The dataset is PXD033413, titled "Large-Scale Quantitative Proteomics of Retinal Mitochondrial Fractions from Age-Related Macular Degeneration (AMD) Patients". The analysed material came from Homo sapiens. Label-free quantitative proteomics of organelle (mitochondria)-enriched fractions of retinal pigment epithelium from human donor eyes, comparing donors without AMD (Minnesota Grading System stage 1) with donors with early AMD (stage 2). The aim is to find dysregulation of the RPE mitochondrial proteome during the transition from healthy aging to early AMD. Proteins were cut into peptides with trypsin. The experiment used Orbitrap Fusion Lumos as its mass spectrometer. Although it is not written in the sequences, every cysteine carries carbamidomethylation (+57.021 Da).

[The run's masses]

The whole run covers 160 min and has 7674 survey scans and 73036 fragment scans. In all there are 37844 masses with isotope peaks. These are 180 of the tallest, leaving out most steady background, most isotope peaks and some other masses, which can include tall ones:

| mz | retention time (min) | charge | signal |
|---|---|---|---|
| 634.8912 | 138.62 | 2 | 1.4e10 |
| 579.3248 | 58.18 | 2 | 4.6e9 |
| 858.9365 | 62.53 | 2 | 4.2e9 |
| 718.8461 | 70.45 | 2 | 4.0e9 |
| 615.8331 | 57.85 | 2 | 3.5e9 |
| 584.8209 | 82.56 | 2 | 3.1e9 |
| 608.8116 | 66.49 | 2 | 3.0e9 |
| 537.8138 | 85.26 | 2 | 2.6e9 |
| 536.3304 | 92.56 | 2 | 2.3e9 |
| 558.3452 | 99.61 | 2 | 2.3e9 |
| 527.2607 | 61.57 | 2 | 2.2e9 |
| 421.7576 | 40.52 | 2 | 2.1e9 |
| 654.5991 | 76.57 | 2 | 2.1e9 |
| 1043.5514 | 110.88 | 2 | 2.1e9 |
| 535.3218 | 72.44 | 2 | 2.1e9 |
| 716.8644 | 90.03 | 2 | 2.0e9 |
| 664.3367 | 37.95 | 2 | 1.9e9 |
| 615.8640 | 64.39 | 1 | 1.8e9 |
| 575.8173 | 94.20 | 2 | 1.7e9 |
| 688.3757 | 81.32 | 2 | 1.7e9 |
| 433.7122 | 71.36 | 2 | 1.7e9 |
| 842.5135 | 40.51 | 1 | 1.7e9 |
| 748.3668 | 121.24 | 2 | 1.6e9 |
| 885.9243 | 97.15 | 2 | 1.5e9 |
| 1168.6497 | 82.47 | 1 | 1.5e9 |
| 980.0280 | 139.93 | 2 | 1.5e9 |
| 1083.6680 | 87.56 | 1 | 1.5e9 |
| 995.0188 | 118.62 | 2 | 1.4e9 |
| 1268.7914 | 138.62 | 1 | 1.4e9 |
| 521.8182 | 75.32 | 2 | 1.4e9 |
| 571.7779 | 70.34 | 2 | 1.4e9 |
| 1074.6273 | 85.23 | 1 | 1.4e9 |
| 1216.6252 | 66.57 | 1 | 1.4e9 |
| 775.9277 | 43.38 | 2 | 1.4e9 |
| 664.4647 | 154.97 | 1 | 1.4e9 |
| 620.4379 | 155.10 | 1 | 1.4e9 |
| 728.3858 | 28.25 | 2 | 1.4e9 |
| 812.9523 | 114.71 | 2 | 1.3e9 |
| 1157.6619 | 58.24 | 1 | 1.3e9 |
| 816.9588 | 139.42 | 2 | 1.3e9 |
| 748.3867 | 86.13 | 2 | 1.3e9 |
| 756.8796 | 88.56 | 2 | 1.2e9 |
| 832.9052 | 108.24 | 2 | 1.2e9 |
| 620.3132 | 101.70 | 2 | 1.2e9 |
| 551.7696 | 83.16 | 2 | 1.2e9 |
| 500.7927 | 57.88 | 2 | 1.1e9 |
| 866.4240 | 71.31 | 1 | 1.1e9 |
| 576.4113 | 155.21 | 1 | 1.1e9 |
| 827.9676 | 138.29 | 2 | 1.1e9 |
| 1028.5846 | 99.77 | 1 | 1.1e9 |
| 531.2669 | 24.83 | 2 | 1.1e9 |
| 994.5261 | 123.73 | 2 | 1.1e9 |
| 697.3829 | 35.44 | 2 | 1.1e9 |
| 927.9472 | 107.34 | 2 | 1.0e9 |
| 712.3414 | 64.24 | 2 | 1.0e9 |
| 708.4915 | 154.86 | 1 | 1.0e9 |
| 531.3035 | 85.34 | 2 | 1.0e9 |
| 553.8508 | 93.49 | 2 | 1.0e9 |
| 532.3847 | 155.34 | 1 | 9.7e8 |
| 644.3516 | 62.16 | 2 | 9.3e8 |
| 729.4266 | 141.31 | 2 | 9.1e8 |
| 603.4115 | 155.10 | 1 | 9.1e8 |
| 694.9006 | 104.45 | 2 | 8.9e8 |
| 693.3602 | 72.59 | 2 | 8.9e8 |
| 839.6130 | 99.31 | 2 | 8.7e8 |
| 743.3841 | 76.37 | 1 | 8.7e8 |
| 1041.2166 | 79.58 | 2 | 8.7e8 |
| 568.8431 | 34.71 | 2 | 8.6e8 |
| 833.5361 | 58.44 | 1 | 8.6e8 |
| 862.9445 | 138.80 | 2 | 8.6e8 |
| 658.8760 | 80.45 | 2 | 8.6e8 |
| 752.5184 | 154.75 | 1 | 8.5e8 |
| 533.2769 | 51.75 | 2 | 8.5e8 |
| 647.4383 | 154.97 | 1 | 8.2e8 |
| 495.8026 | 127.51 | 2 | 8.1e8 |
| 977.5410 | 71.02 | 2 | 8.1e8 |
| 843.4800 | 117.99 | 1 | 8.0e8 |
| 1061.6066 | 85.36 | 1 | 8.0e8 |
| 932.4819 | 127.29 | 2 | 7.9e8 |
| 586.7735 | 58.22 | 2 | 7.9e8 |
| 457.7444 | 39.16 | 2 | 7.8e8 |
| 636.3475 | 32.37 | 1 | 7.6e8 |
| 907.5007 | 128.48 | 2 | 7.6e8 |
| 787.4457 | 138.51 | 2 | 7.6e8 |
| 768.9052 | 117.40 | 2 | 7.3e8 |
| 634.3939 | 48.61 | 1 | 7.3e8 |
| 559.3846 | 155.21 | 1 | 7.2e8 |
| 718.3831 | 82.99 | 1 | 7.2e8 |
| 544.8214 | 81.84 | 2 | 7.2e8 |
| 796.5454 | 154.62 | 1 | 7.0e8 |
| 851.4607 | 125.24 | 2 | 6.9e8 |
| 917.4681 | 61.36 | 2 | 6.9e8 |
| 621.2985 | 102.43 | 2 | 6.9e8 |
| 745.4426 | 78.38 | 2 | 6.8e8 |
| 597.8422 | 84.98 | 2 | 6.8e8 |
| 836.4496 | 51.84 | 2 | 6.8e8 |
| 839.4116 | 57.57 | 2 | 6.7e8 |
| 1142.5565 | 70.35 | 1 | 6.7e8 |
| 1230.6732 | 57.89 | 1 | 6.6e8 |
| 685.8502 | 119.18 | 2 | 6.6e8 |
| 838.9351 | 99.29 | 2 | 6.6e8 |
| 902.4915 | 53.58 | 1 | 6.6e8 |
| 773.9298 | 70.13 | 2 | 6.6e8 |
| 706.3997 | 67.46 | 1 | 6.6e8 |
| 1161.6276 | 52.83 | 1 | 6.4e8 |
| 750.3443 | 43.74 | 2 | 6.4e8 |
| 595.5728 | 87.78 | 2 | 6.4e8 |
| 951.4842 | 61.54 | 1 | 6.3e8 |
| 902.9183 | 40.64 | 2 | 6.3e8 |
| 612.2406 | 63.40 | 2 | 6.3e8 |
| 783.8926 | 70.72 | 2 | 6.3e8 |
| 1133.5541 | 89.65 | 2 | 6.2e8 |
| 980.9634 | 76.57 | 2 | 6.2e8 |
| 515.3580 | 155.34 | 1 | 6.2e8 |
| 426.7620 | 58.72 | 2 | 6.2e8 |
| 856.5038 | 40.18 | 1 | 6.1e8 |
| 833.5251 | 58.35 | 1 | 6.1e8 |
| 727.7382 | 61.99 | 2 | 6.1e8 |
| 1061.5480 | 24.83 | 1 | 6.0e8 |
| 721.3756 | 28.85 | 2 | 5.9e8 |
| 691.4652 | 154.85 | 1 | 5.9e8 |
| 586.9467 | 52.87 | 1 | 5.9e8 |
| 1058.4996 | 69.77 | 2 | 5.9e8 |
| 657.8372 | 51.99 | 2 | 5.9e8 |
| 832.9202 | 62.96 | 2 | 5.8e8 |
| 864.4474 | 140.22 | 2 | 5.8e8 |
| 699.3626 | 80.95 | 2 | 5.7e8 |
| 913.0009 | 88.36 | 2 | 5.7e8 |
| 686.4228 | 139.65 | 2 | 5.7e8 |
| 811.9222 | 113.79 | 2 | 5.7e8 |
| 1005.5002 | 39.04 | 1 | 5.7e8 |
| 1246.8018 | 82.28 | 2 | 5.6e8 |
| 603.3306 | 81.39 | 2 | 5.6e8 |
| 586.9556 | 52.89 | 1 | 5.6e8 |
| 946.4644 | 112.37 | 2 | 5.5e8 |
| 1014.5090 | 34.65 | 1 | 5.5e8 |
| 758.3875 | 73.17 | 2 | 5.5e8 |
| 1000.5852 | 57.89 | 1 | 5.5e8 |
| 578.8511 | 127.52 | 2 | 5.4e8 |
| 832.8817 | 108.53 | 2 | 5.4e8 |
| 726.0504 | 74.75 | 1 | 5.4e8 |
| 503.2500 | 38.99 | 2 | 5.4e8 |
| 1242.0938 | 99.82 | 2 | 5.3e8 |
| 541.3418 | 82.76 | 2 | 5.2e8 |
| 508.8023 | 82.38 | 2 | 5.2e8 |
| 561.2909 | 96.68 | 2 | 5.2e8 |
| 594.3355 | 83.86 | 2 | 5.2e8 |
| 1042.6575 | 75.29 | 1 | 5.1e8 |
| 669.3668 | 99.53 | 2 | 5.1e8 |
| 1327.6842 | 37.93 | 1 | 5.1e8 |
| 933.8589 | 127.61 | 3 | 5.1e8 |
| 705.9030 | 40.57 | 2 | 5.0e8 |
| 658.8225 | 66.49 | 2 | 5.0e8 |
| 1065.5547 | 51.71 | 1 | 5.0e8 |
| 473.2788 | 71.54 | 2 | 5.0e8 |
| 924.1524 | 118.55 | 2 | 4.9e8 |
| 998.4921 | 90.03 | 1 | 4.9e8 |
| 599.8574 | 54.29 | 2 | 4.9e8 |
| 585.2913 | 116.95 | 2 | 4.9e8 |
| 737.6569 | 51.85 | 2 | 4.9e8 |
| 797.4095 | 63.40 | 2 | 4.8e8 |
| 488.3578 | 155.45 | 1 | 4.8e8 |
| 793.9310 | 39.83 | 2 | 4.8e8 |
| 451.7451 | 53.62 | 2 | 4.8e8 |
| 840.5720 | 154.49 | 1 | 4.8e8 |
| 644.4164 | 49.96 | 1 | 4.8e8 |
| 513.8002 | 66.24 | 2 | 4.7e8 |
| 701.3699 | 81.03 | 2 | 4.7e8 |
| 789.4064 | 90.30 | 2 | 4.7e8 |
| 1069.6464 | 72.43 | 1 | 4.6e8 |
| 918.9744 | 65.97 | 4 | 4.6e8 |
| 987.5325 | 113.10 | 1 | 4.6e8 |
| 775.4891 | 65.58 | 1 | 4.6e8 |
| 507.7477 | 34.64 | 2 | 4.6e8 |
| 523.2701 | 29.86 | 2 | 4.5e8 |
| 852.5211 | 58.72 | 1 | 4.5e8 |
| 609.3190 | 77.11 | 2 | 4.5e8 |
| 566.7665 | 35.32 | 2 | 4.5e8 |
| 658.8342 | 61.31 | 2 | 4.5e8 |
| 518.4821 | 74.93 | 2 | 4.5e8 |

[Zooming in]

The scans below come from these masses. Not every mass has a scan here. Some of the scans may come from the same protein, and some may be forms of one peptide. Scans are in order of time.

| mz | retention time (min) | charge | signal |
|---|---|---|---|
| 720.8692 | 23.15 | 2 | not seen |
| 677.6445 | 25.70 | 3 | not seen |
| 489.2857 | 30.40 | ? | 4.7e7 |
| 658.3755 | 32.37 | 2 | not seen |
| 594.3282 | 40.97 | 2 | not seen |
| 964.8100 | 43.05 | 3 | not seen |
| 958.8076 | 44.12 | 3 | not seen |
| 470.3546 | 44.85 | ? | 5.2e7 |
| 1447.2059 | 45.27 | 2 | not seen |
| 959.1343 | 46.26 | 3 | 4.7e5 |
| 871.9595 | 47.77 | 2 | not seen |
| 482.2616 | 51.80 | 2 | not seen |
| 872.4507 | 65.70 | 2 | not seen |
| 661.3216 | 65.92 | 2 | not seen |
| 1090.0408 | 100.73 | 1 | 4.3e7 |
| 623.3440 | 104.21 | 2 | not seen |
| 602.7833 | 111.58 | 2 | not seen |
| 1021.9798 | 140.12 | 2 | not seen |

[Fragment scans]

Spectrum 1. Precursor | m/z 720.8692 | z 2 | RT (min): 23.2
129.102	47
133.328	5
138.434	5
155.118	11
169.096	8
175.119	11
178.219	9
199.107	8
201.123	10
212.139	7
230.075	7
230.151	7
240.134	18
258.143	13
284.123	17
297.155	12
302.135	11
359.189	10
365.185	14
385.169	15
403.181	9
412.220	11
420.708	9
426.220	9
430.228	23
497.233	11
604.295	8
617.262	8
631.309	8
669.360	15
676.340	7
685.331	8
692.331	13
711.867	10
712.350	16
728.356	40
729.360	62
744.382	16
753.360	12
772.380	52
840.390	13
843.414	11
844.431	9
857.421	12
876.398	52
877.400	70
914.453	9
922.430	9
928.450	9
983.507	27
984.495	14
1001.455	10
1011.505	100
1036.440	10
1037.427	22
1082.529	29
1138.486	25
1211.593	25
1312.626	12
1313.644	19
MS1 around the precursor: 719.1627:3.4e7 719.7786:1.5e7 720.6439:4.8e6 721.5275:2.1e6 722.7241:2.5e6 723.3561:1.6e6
Proposed sequence: KTEAPAAPAAQET(fo)K (high)
Fragment matches: 129.102: y1-H2O, 212.139: b2-H2O, 230.151: b2, 240.134: internal-APA, 258.143: y2-H2O, 284.123: internal-TEA-H2O, 302.135: internal-TEA, 359.189: b3, 412.220: b4-H2O, 430.228: b4, 497.233: internal-PAAQE, 604.295: y5, 669.360: b7, 711.867: precursor-H2O²⁺, 712.350: precursor-NH3²⁺, 772.380: y7, 843.414: y8, 914.453: y9, 1011.505: y10, 1082.529: y11, 1211.593: y12, 1312.626: y13

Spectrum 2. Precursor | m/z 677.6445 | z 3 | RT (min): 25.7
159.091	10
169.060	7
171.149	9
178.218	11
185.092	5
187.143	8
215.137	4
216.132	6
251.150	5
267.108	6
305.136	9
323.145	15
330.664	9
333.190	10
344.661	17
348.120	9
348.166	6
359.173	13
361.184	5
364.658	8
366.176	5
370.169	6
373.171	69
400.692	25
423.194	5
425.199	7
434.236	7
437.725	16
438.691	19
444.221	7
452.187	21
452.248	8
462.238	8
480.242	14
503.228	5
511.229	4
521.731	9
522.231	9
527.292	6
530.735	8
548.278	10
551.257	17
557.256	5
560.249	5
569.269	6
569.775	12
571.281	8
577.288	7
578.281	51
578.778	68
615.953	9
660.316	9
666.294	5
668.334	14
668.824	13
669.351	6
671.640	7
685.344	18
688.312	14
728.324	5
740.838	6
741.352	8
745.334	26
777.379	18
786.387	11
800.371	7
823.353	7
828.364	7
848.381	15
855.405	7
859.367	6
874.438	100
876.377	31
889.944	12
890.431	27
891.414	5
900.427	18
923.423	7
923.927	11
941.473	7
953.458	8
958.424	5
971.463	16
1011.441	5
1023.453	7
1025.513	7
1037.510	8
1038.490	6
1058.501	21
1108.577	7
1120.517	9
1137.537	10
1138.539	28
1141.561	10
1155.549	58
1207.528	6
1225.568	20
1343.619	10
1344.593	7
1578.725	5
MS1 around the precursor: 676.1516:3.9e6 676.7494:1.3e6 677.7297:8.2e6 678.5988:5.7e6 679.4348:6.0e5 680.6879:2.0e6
Proposed sequence: GQHEVHGMPSANTHNTWK (very high)
Fragment matches: 159.091: W immonium, 169.060: b2-NH3, 185.092: internal-PS, 267.108: internal-HE, 305.136: b3-H2O, 323.145: b3, 333.190: y2, 344.661: b6²⁺, 348.166: internal-HEV-H2O, 364.658: b7-NH3²⁺, 366.176: internal-HEV, 370.169: internal-PSAN, 373.171: b7²⁺, 423.194: internal-EVHG, 434.236: y3, 438.691: b8²⁺, 452.187: b4, 521.731: b10-H2O²⁺, 522.231: b10-H2O²⁺+i, 530.735: b10²⁺, 548.278: y4, 551.257: b5, 569.269: y10-H2O²⁺, 569.775: y10-NH3²⁺, 578.281: y10²⁺, 578.778: y10²⁺+i, 615.953: y16³⁺, 660.316: a6, 671.640: precursor-H2O³⁺, 685.344: y5, 688.312: b6, 740.838: y13²⁺, 745.334: b7, 786.387: y6, 848.381: a8, 876.377: b8, 900.427: y7, 923.423: y16²⁺, 923.927: y16²⁺+i, 953.458: y8-H2O, 971.463: y8, 1058.501: y9, 1137.537: y10-H2O, 1138.539: y10-NH3, 1155.549: y10, 1343.619: y12

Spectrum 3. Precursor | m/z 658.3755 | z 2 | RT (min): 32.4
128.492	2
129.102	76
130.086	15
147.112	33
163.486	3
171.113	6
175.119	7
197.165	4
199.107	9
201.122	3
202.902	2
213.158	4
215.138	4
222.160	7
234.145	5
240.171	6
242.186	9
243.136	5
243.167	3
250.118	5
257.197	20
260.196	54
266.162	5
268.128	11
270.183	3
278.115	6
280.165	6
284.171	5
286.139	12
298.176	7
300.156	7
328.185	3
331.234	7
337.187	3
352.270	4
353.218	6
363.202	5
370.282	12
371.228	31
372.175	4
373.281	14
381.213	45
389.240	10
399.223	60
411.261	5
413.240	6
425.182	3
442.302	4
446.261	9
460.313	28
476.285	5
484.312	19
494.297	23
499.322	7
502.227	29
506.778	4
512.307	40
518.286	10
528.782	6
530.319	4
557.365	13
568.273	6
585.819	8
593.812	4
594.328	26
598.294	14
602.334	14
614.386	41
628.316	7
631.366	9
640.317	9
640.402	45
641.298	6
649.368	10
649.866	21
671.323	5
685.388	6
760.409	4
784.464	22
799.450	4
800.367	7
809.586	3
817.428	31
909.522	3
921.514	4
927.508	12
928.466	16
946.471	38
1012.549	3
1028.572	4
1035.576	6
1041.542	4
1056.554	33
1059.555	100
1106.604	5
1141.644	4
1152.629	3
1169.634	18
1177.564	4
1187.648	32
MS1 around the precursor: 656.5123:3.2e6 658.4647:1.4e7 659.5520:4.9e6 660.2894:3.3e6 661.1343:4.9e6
Proposed sequence: KKLEGELEELK (very high)
Fragment matches: 129.102: y1-H2O, 130.086: y1-NH3, 147.112: y1, 215.138: internal-LE-CO, 240.171: b2-NH3, 242.186: y2-H2O, 243.136: internal-LE, 243.167: y2-NH3, 257.197: b2, 260.196: y2, 300.156: internal-LEG, 352.270: b3-H2O, 370.282: b3, 371.228: y3-H2O, 372.175: internal-ELE, 389.240: y3, 499.322: b4, 518.286: y4, 528.782: b9²⁺, 585.819: y10-NH3²⁺, 594.328: y10²⁺, 631.366: y5, 649.368: precursor-H2O²⁺, 649.866: precursor-NH3²⁺, 685.388: b6, 760.409: y6, 817.428: y7, 927.508: b8, 928.466: y8-H2O, 946.471: y8, 1041.542: y9-H2O, 1056.554: b9, 1059.555: y9, 1141.644: a10, 1169.634: b10, 1187.648: y10

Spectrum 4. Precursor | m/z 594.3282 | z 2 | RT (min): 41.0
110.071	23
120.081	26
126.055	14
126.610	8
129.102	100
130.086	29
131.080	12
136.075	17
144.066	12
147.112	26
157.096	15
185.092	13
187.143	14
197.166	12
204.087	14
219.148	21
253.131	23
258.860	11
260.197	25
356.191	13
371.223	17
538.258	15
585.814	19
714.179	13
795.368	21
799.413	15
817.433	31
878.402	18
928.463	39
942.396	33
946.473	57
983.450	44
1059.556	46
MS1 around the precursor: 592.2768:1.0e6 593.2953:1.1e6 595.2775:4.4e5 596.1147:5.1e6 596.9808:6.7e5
Compared with scan 3, the neutral mass is about 128.09 Da lighter. The peaks in common include that scan's y1, y2, y7, y8 and y9. Moved by the same mass: that scan's b4 to 371.223 (b3 here), b8 to 799.413 (b7 here), b9 to 928.463 (b8 here).
Proposed sequence: KLEGELEELK (very high)
Fragment matches: 129.102: y1-H2O, 130.086: y1-NH3, 147.112: y1, 260.197: y2, 371.223: b3, 585.814: precursor-NH3²⁺, 799.413: b7, 817.433: y7, 928.463: b8, 946.473: y8, 1059.556: y9

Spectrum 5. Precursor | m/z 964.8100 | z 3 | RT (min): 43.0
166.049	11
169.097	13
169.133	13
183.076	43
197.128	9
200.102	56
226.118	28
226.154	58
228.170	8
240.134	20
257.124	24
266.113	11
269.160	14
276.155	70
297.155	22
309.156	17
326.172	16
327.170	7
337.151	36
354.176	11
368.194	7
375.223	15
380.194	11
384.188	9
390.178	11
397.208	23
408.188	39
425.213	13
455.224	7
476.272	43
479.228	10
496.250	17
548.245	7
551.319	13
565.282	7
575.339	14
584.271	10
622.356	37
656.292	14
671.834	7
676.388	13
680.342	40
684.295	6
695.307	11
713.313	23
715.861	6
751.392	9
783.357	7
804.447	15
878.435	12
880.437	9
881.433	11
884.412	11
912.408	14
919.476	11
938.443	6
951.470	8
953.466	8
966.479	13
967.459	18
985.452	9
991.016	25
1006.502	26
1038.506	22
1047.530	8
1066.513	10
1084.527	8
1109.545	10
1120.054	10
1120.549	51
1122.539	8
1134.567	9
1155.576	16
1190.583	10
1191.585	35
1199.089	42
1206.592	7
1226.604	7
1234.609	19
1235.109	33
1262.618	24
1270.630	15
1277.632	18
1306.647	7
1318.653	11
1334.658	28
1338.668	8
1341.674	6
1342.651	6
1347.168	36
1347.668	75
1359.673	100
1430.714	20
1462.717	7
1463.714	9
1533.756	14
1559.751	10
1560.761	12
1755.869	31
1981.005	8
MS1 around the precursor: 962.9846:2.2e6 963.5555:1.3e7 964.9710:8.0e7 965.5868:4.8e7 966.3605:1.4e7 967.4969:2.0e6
Proposed sequence: AQGPAASAEEPKPVEAPAANSDQTVTVKE (very high)
Fragment matches: 169.097: internal-PA, 169.133: internal-PV-CO, 183.076: b2-NH3, 197.128: internal-PV, 200.102: b2, 226.118: internal-GPA, 226.154: internal-PK, 228.170: internal-VK, 240.134: internal-PAA, 257.124: b3, 276.155: y2, 297.155: internal-GPAA, 326.172: internal-PVE, 337.151: b4-NH3, 354.176: b4, 375.223: y3, 397.208: internal-PVEA, 408.188: b5-NH3, 425.213: b5, 476.272: y4, 479.228: b6-NH3, 496.250: b6, 551.319: internal-PKPVE, 575.339: y5, 622.356: internal-PKPVEA, 671.834: y13-NH3²⁺, 676.388: y6, 680.342: y13²⁺, 715.861: y14²⁺, 783.357: b9, 804.447: y7, 878.435: y17²⁺, 884.412: a10, 912.408: b10, 919.476: y8, 991.016: y19²⁺, 1006.502: y9, 1120.054: y21²⁺, 1120.549: y10, 1155.576: y22²⁺, 1190.583: y23-NH3²⁺, 1191.585: y11, 1199.089: y23²⁺, 1234.609: b13, 1262.618: y12, 1318.653: y26²⁺, 1338.668: y27-NH3²⁺, 1341.674: y13-H2O, 1342.651: y13-NH3, 1347.168: y27²⁺, 1347.668: y27²⁺+i, 1359.673: y13, 1430.714: y14, 1462.717: b15, 1463.714: b15+i, 1533.756: b16, 1559.751: y15, 1560.761: y15+i, 1755.869: y17, 1981.005: y19

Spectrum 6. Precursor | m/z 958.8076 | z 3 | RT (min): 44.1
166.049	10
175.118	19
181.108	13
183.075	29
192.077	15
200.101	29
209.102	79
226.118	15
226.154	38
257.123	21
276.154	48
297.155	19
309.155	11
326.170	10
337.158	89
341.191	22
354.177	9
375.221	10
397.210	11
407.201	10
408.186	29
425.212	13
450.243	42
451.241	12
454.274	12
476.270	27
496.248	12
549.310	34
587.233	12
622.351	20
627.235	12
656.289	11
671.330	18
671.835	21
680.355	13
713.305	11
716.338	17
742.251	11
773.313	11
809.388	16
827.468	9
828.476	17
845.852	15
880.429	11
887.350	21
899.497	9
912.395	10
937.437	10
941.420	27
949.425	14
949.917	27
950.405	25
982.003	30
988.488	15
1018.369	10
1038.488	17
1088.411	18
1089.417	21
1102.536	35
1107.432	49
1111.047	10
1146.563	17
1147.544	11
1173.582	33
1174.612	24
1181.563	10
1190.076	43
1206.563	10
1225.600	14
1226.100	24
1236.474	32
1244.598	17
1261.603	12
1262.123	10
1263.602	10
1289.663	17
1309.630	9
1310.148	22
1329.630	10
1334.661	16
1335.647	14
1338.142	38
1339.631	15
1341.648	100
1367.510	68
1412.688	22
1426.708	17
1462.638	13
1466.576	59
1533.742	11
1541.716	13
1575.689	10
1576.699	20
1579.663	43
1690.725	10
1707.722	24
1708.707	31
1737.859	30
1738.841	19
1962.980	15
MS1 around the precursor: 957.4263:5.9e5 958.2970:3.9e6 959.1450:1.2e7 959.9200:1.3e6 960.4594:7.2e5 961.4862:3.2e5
Proposed sequence: AQGPAASAEEPKPVEAPAANSD(-h2o)QTVTVKE (low); or AQGPAASAEEPKPVEAPAANSDQT(-h2o)VTVKE (very low); or AQGPAASAEEPKPVEAPAANS(-h2o)DQTVTVKE (very low)
Fragment matches under the best match: 183.075: b2-NH3, 200.101: b2, 226.118: internal-GPA, 257.123: b3, 276.154: y2, 297.155: internal-GPAA, 326.170: internal-PVE, 354.177: b4, 375.221: y3, 407.201: b5-H2O, 408.186: b5-NH3, 425.212: b5, 451.241: y8²⁺, 476.270: y4, 496.248: b6, 622.351: internal-PKPVEA, 671.330: y13²⁺, 671.835: y13²⁺+i, 912.395: b10, 982.003: y19²⁺, 988.488: y9, 1102.536: y10, 1111.047: y21²⁺, 1146.563: y22²⁺, 1173.582: y11, 1181.563: y23-NH3²⁺, 1190.076: y23²⁺, 1225.600: y24²⁺, 1226.100: y24²⁺+i, 1244.598: y12, 1309.630: y26²⁺, 1329.630: y27-NH3²⁺, 1338.142: y27²⁺, 1341.648: y13, 1412.688: y14, 1533.742: b16, 1541.716: y15, 1737.859: y17, 1962.980: y19

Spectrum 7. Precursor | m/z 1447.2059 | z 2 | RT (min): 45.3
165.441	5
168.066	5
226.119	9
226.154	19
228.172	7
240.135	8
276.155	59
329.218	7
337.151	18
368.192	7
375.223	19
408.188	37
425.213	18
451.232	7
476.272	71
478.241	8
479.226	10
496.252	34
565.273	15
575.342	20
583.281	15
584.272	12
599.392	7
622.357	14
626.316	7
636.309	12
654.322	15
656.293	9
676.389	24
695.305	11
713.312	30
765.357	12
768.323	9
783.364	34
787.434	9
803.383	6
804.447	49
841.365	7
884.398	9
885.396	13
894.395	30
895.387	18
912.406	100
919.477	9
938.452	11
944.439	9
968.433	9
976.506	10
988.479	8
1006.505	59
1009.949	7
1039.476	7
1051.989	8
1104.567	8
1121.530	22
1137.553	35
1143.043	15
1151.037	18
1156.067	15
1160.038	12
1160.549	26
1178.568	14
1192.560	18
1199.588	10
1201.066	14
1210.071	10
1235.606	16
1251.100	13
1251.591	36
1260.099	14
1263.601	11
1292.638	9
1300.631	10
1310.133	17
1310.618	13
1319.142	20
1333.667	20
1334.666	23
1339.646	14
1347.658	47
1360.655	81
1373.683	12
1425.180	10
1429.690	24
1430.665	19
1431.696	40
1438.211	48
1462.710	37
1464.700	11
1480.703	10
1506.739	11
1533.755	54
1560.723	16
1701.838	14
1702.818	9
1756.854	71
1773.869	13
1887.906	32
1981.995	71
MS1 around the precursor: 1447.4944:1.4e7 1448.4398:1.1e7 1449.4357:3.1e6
Relative to scan 5, this peptide measures about 0.99 Da heavier. Recurring here: that scan's y2, y3, y4, y5, y6, y7, y8 and y9. Moved by the same mass: that scan's y10 to 1121.530, y11 to 1192.560, y12 to 1263.601, y13 to 1360.655, y14 to 1431.696.
Proposed sequence: AQGPAASAEEPKPVEAPAAN(deam)SDQTVTVKE (very high)
Fragment matches: 226.119: internal-GPA, 226.154: internal-PK, 228.172: internal-VK, 240.135: internal-PAA, 276.155: y2, 329.218: internal-TVK, 337.151: b4-NH3, 375.223: y3, 408.188: b5-NH3, 425.213: b5, 476.272: y4, 478.241: b6-H2O, 479.226: b6-NH3, 496.252: b6, 565.273: b7-H2O, 575.342: y5, 583.281: b7, 622.357: internal-PKPVEA, 636.309: b8-H2O, 654.322: b8, 676.389: y6, 765.357: b9-H2O, 783.364: b9, 804.447: y7, 894.395: b10-H2O, 895.387: b10-NH3, 912.406: b10, 919.477: y8, 1006.505: y9, 1121.530: y10, 1137.553: b12, 1151.037: b24-H2O²⁺, 1156.067: y22²⁺, 1160.038: b24²⁺, 1160.549: b24²⁺+i, 1192.560: y11, 1199.588: y23²⁺, 1201.066: b25-NH3²⁺, 1251.100: b26-H2O²⁺, 1251.591: b26-NH3²⁺, 1260.099: b26²⁺, 1263.601: y12, 1300.631: b27-H2O²⁺, 1310.133: y26-H2O²⁺, 1310.618: y26-NH3²⁺, 1319.142: y26²⁺, 1333.667: b14, 1334.666: b14+i, 1347.658: y27²⁺, 1360.655: y13, 1373.683: b28²⁺, 1431.696: y14, 1438.211: precursor-H2O²⁺, 1462.710: b15, 1533.755: b16, 1560.723: y15, 1701.838: b18, 1756.854: y17, 1887.906: b20, 1981.995: y19

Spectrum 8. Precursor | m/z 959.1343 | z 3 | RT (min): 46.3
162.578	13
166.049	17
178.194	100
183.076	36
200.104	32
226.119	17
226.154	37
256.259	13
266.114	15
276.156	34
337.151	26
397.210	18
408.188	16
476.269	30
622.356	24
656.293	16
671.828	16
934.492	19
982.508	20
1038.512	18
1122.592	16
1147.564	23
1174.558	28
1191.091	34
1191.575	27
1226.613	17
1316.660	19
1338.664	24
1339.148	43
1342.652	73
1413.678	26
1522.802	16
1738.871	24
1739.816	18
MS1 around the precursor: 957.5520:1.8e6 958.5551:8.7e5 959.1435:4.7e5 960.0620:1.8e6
Proposed sequence: AQGPAASAEEPKPVEAPAAN(-nh3)SDQTVTVKE (very low); or AQGPAASAEEPKPVEAPAANSDQ(-nh3)TVTVKE (very low)
Fragment matches under the best match: 183.076: b2-NH3, 200.104: b2, 226.119: internal-GPA, 226.154: internal-PK, 276.156: y2, 337.151: b4-NH3, 397.210: internal-PVEA, 408.188: b5-NH3, 476.269: y4, 622.356: internal-PKPVEA, 671.828: y13²⁺, 982.508: y19²⁺, 1038.512: y20-NH3²⁺, 1174.558: y11, 1191.575: b25-H2O²⁺, 1316.660: b14-NH3, 1338.664: y27²⁺, 1342.652: y13, 1413.678: y14, 1738.871: y17

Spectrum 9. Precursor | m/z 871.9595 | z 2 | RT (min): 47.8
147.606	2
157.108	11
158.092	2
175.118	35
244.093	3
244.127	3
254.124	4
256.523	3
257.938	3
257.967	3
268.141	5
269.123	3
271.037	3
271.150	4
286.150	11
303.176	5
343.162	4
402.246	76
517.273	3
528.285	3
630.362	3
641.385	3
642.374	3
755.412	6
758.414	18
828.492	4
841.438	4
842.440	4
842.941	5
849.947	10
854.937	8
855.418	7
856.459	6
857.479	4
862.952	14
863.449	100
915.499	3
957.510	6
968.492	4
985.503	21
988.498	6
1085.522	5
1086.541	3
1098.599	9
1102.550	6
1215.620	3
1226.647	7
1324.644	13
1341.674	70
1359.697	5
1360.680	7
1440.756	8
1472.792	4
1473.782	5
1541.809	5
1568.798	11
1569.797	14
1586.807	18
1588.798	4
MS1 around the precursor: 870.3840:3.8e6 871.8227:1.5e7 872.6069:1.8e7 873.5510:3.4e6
Proposed sequence: RNLGSINTELQDVQR (very high)
Fragment matches: 157.108: y1-H2O, 158.092: y1-NH3, 175.118: y1, 244.093: internal-QD, 254.124: b2-NH3, 271.150: b2, 286.150: y2-NH3, 303.176: y2, 343.162: internal-QDV, 402.246: y3, 517.273: y4, 528.285: b5, 755.412: b7, 758.414: y6, 856.459: b8, 862.952: precursor-H2O²⁺, 863.449: precursor-NH3²⁺, 957.510: a9, 968.492: b9-NH3, 985.503: b9, 988.498: y8, 1085.522: y9-NH3, 1098.599: b10, 1102.550: y9, 1215.620: y10, 1226.647: b11, 1324.644: b12-NH3, 1341.674: b12, 1359.697: y12, 1440.756: b13, 1568.798: b14, 1569.797: y14-NH3, 1586.807: y14

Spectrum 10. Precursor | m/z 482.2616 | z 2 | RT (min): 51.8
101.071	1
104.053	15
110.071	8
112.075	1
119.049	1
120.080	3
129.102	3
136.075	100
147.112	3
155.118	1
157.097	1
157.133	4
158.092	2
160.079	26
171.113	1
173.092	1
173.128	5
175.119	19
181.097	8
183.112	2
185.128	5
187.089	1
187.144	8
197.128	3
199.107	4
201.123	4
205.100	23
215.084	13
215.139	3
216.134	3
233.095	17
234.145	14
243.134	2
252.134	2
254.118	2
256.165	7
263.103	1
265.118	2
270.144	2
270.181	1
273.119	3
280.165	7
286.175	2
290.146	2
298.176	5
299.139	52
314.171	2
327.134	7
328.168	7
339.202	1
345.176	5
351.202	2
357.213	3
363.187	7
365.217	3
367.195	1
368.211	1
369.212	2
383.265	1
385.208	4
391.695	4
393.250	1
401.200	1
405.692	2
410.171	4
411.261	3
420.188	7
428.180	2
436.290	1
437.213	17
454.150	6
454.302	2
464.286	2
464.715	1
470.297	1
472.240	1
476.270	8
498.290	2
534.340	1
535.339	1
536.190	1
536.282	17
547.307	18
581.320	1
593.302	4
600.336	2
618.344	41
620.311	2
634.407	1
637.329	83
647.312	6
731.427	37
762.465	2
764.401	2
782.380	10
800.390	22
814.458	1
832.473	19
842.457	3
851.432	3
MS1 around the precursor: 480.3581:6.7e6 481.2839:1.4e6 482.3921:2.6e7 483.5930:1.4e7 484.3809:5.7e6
Proposed sequence: MTIAALESK (very high)
Fragment matches: 104.053: M immonium, 129.102: y1-H2O, 147.112: y1, 205.100: a2, 215.084: b2-H2O, 216.134: y2-H2O, 233.095: b2, 234.145: y2, 256.165: internal-IAA, 286.175: internal-TIA, 314.171: internal-ALE, 328.168: b3-H2O, 345.176: y3-H2O, 357.213: y7-H2O²⁺, 363.187: y3, 385.208: internal-AALE, 401.200: internal-ALES, 476.270: y4, 547.307: y5, 600.336: y6-H2O, 618.344: y6, 731.427: y7, 814.458: y8-H2O, 832.473: y8
Likely co-fragmented peptide: YYTVFDR, 2+, precursor 482.23. Ions: 175.119: y1, 290.146: y2, 327.134: b2, 428.180: b3, 437.213: y3, 536.282: y4, 637.329: y5, 800.390: y6

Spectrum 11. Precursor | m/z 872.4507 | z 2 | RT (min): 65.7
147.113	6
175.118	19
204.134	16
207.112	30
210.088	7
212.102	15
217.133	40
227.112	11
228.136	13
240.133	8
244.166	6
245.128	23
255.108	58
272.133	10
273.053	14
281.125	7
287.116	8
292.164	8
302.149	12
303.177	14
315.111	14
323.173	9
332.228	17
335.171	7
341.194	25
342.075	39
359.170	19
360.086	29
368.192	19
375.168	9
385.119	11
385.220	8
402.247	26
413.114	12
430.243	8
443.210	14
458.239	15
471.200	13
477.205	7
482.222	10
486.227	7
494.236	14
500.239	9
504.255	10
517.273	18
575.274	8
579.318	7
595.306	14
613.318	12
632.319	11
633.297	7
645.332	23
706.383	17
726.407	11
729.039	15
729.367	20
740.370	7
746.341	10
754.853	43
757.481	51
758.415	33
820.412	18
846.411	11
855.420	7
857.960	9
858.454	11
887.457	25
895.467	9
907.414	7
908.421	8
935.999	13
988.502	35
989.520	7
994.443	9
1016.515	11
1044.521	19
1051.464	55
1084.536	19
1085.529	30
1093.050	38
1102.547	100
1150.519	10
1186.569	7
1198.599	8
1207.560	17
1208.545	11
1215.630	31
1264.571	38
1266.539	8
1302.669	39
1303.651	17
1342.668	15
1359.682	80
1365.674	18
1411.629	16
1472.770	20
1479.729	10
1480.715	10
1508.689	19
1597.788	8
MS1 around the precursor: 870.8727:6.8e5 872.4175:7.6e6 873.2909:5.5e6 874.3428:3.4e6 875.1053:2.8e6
Compared with scan 9, the neutral mass is about 0.98 Da heavier. The peaks in common include scan 9's y2, y3, y4, y6, y8, y9, y10 and y12. Moved by the same mass: scan 9's b2 to 272.133, b12 to 1342.668.
Proposed sequence: R(cit)NLGSINTELQDVQR (very high)
Fragment matches: 175.118: y1, 255.108: b2-NH3, 272.133: b2, 303.177: y2, 368.192: b3-NH3, 385.220: b3, 402.247: y3, 500.239: y4-NH3, 517.273: y4, 645.332: y5, 758.415: y6, 887.457: y7, 988.502: y8, 1084.536: y9-H2O, 1085.529: y9-NH3, 1102.547: y9, 1198.599: y10-NH3, 1215.630: y10, 1302.669: y11, 1342.668: b12, 1359.682: y12, 1472.770: y13

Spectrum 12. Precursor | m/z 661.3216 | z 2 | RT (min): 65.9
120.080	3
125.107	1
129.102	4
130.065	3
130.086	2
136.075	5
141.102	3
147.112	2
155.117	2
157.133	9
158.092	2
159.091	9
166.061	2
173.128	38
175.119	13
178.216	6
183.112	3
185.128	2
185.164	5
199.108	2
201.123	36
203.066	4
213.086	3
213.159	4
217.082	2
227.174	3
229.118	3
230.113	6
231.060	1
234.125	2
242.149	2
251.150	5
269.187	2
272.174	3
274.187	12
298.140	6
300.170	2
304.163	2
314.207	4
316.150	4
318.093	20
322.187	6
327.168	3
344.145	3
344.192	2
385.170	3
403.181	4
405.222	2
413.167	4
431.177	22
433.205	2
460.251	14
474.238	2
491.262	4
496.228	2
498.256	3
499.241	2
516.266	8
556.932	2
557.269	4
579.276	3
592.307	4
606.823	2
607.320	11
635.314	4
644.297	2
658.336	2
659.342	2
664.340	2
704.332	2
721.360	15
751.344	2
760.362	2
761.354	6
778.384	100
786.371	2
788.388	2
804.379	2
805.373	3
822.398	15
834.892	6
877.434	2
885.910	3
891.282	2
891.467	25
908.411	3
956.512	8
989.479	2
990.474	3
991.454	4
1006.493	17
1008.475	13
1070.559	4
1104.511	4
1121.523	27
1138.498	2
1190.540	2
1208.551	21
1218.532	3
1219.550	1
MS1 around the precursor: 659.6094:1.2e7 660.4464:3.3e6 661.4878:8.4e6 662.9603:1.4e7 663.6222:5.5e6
Proposed sequence: LSDDIGNFGEVR (very high)
Fragment matches: 120.080: F immonium, 158.092: y1-NH3, 173.128: a2, 175.119: y1, 183.112: b2-H2O, 201.123: b2, 203.066: internal-SD, 229.118: internal-DI, 231.060: internal-DD, 274.187: y2, 298.140: b3-H2O, 316.150: b3, 318.093: internal-SDD, 344.145: internal-DDI, 403.181: a4, 413.167: b4-H2O, 431.177: b4, 433.205: internal-FGEV, 460.251: y4, 607.320: y5, 704.332: y6-NH3, 721.360: y6, 761.354: y7-NH3, 778.384: y7, 891.467: y8, 1006.493: y9, 1121.523: y10, 1190.540: y11-H2O, 1208.551: y11

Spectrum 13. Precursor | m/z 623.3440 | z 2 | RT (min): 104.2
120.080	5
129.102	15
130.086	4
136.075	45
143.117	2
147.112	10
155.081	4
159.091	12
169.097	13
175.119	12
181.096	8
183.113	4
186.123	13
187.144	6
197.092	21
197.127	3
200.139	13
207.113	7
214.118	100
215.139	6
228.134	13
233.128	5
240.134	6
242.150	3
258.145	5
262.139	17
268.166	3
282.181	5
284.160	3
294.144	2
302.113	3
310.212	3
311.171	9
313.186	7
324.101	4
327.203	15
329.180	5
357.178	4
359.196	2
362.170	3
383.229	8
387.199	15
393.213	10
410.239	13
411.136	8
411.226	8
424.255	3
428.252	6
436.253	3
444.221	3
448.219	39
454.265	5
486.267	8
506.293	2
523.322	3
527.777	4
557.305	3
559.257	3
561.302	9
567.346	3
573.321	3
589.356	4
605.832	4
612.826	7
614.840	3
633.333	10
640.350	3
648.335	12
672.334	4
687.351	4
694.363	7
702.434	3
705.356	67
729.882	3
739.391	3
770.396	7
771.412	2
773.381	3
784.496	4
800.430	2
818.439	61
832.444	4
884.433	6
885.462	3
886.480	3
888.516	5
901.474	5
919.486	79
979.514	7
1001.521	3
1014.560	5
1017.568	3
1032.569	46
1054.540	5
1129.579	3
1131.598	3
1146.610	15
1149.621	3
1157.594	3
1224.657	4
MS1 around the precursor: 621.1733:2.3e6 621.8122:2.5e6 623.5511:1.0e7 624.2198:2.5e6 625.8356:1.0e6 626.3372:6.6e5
Proposed sequence: VNLTLGSIWDK (very high)
Fragment matches: 129.102: y1-H2O, 130.086: y1-NH3, 147.112: y1, 159.091: W immonium, 186.123: a2, 187.144: internal-LT-CO, 197.092: b2-NH3, 197.127: internal-LT-H2O, 200.139: internal-NL-CO, 214.118: b2, 215.139: internal-LT, 228.134: internal-NL, 240.134: internal-LGS-H2O, 258.145: internal-LGS, 262.139: y2, 302.113: internal-WD, 311.171: internal-NLT-H2O, 327.203: b3, 329.180: internal-NLT, 410.239: b4-H2O, 411.226: b4-NH3, 428.252: b4, 444.221: internal-GSIW, 448.219: y3, 523.322: b5-H2O, 561.302: y4, 648.335: y5, 687.351: y6-H2O, 705.356: y6, 800.430: y7-H2O, 818.439: y7, 901.474: y8-H2O, 919.486: y8, 1014.560: y9-H2O, 1032.569: y9, 1129.579: y10-NH3, 1146.610: y10
Likely co-fragmented peptide: YCGKPYTYAYGLGLNHFVPDR, 4+, precursor 623.55. Ions: 175.119: y1, 324.101: b2, 387.199: y3, 486.267: y4, 633.333: y5, 770.396: y6, 884.433: y7, 1054.540: y9

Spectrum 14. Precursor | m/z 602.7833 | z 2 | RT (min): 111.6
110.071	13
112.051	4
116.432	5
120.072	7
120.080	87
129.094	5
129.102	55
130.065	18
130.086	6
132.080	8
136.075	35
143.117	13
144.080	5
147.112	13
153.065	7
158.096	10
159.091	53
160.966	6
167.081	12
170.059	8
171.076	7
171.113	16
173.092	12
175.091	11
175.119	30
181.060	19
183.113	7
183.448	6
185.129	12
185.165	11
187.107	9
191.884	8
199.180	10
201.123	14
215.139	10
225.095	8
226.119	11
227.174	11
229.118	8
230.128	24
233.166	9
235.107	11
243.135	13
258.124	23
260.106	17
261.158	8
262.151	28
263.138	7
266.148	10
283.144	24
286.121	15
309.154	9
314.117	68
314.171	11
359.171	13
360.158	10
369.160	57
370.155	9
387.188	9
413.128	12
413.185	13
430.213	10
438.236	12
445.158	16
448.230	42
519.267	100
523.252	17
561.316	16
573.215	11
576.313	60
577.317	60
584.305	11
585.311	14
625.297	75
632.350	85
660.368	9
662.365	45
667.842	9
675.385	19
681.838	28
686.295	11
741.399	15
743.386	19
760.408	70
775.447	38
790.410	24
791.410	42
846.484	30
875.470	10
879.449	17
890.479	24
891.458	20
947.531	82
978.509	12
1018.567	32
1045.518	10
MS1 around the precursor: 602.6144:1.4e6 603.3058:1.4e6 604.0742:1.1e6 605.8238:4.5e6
Proposed sequence: (pyro)-QMAMQIAWSR (very high)
Fragment matches: 159.091: W immonium, 175.119: y1, 262.151: y2, 286.121: a3, 314.117: b3, 445.158: b4, 448.230: y3, 519.267: y4, 573.215: b5, 632.350: y5, 686.295: b6, 743.386: y6-NH3, 760.408: y6

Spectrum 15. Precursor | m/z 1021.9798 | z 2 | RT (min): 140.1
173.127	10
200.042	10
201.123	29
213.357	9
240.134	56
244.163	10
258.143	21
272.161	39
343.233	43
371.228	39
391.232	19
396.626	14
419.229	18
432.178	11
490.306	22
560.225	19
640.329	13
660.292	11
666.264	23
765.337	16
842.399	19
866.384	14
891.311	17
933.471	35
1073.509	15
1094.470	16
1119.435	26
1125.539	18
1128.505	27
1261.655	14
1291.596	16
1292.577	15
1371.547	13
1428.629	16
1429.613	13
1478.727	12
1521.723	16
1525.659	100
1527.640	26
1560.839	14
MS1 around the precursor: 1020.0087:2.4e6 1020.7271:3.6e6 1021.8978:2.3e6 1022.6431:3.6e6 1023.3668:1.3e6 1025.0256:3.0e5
Proposed sequence: VTGLFPGNYVESIMHYTD (high)
Fragment matches: 173.127: a2, 201.123: b2, 240.134: b3-H2O, 258.143: b3, 272.161: internal-TGL, 343.233: a4, 371.228: b4, 419.229: internal-TGLF, 666.264: y5, 866.384: y7, 1094.470: y9, 1428.629: y12, 1525.659: y13

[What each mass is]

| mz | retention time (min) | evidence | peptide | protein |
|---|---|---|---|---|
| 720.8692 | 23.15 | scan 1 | KTEAPAAPAAQET(fo)K | BASP1 |
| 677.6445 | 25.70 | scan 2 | GQHEVHGMPSANTHNTWK | SDF2L1 |
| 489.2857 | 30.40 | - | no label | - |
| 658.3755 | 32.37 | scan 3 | KKLEGELEELK | MYH14 |
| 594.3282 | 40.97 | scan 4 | KLEGELEELK | MYH14 |
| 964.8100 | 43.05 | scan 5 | AQGPAASAEEPKPVEAPAANSDQTVTVKE | BASP1 |
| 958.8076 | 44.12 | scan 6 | AQGPAASAEEPKPVEAPAANSD(-h2o)QTVTVKE (site uncertain) | BASP1 |
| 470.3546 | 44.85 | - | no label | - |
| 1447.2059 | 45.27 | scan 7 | AQGPAASAEEPKPVEAPAAN(deam)SDQTVTVKE | BASP1 |
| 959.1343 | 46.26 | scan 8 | AQGPAASAEEPKPVEAPAAN(-nh3)SDQTVTVKE (only a guess) | BASP1, if the peptide is right |
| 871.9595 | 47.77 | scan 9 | RNLGSINTELQDVQR | SEC22B |
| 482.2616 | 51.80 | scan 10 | MTIAALESK | MYH14 |
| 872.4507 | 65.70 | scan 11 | R(cit)NLGSINTELQDVQR | SEC22B |
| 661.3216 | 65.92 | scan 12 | LSDDIGNFGEVR | SLC6A9 |
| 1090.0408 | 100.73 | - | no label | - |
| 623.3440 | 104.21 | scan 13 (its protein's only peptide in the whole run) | VNLTLGSIWDK | GANAB (rests on one peptide) |
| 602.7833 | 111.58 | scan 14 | (pyro)-QMAMQIAWSR | PLGRKT |
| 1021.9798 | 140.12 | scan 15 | VTGLFPGNYVESIMHYTD | ABI1 |

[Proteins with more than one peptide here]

- Scans 1, 5, 6 and 7: 2 peptides of Brain acid soluble protein 1 (BASP1, P80723). These scans cover residues 150-163 and 199-227 of its 227 residues. Scan 8 may belong here too.
- Scans 3, 4 and 10: 3 peptides of Myosin-14 (MYH14, Q7Z406). These scans cover residues 1637-1647 and 1831-1839 of its 1995 residues.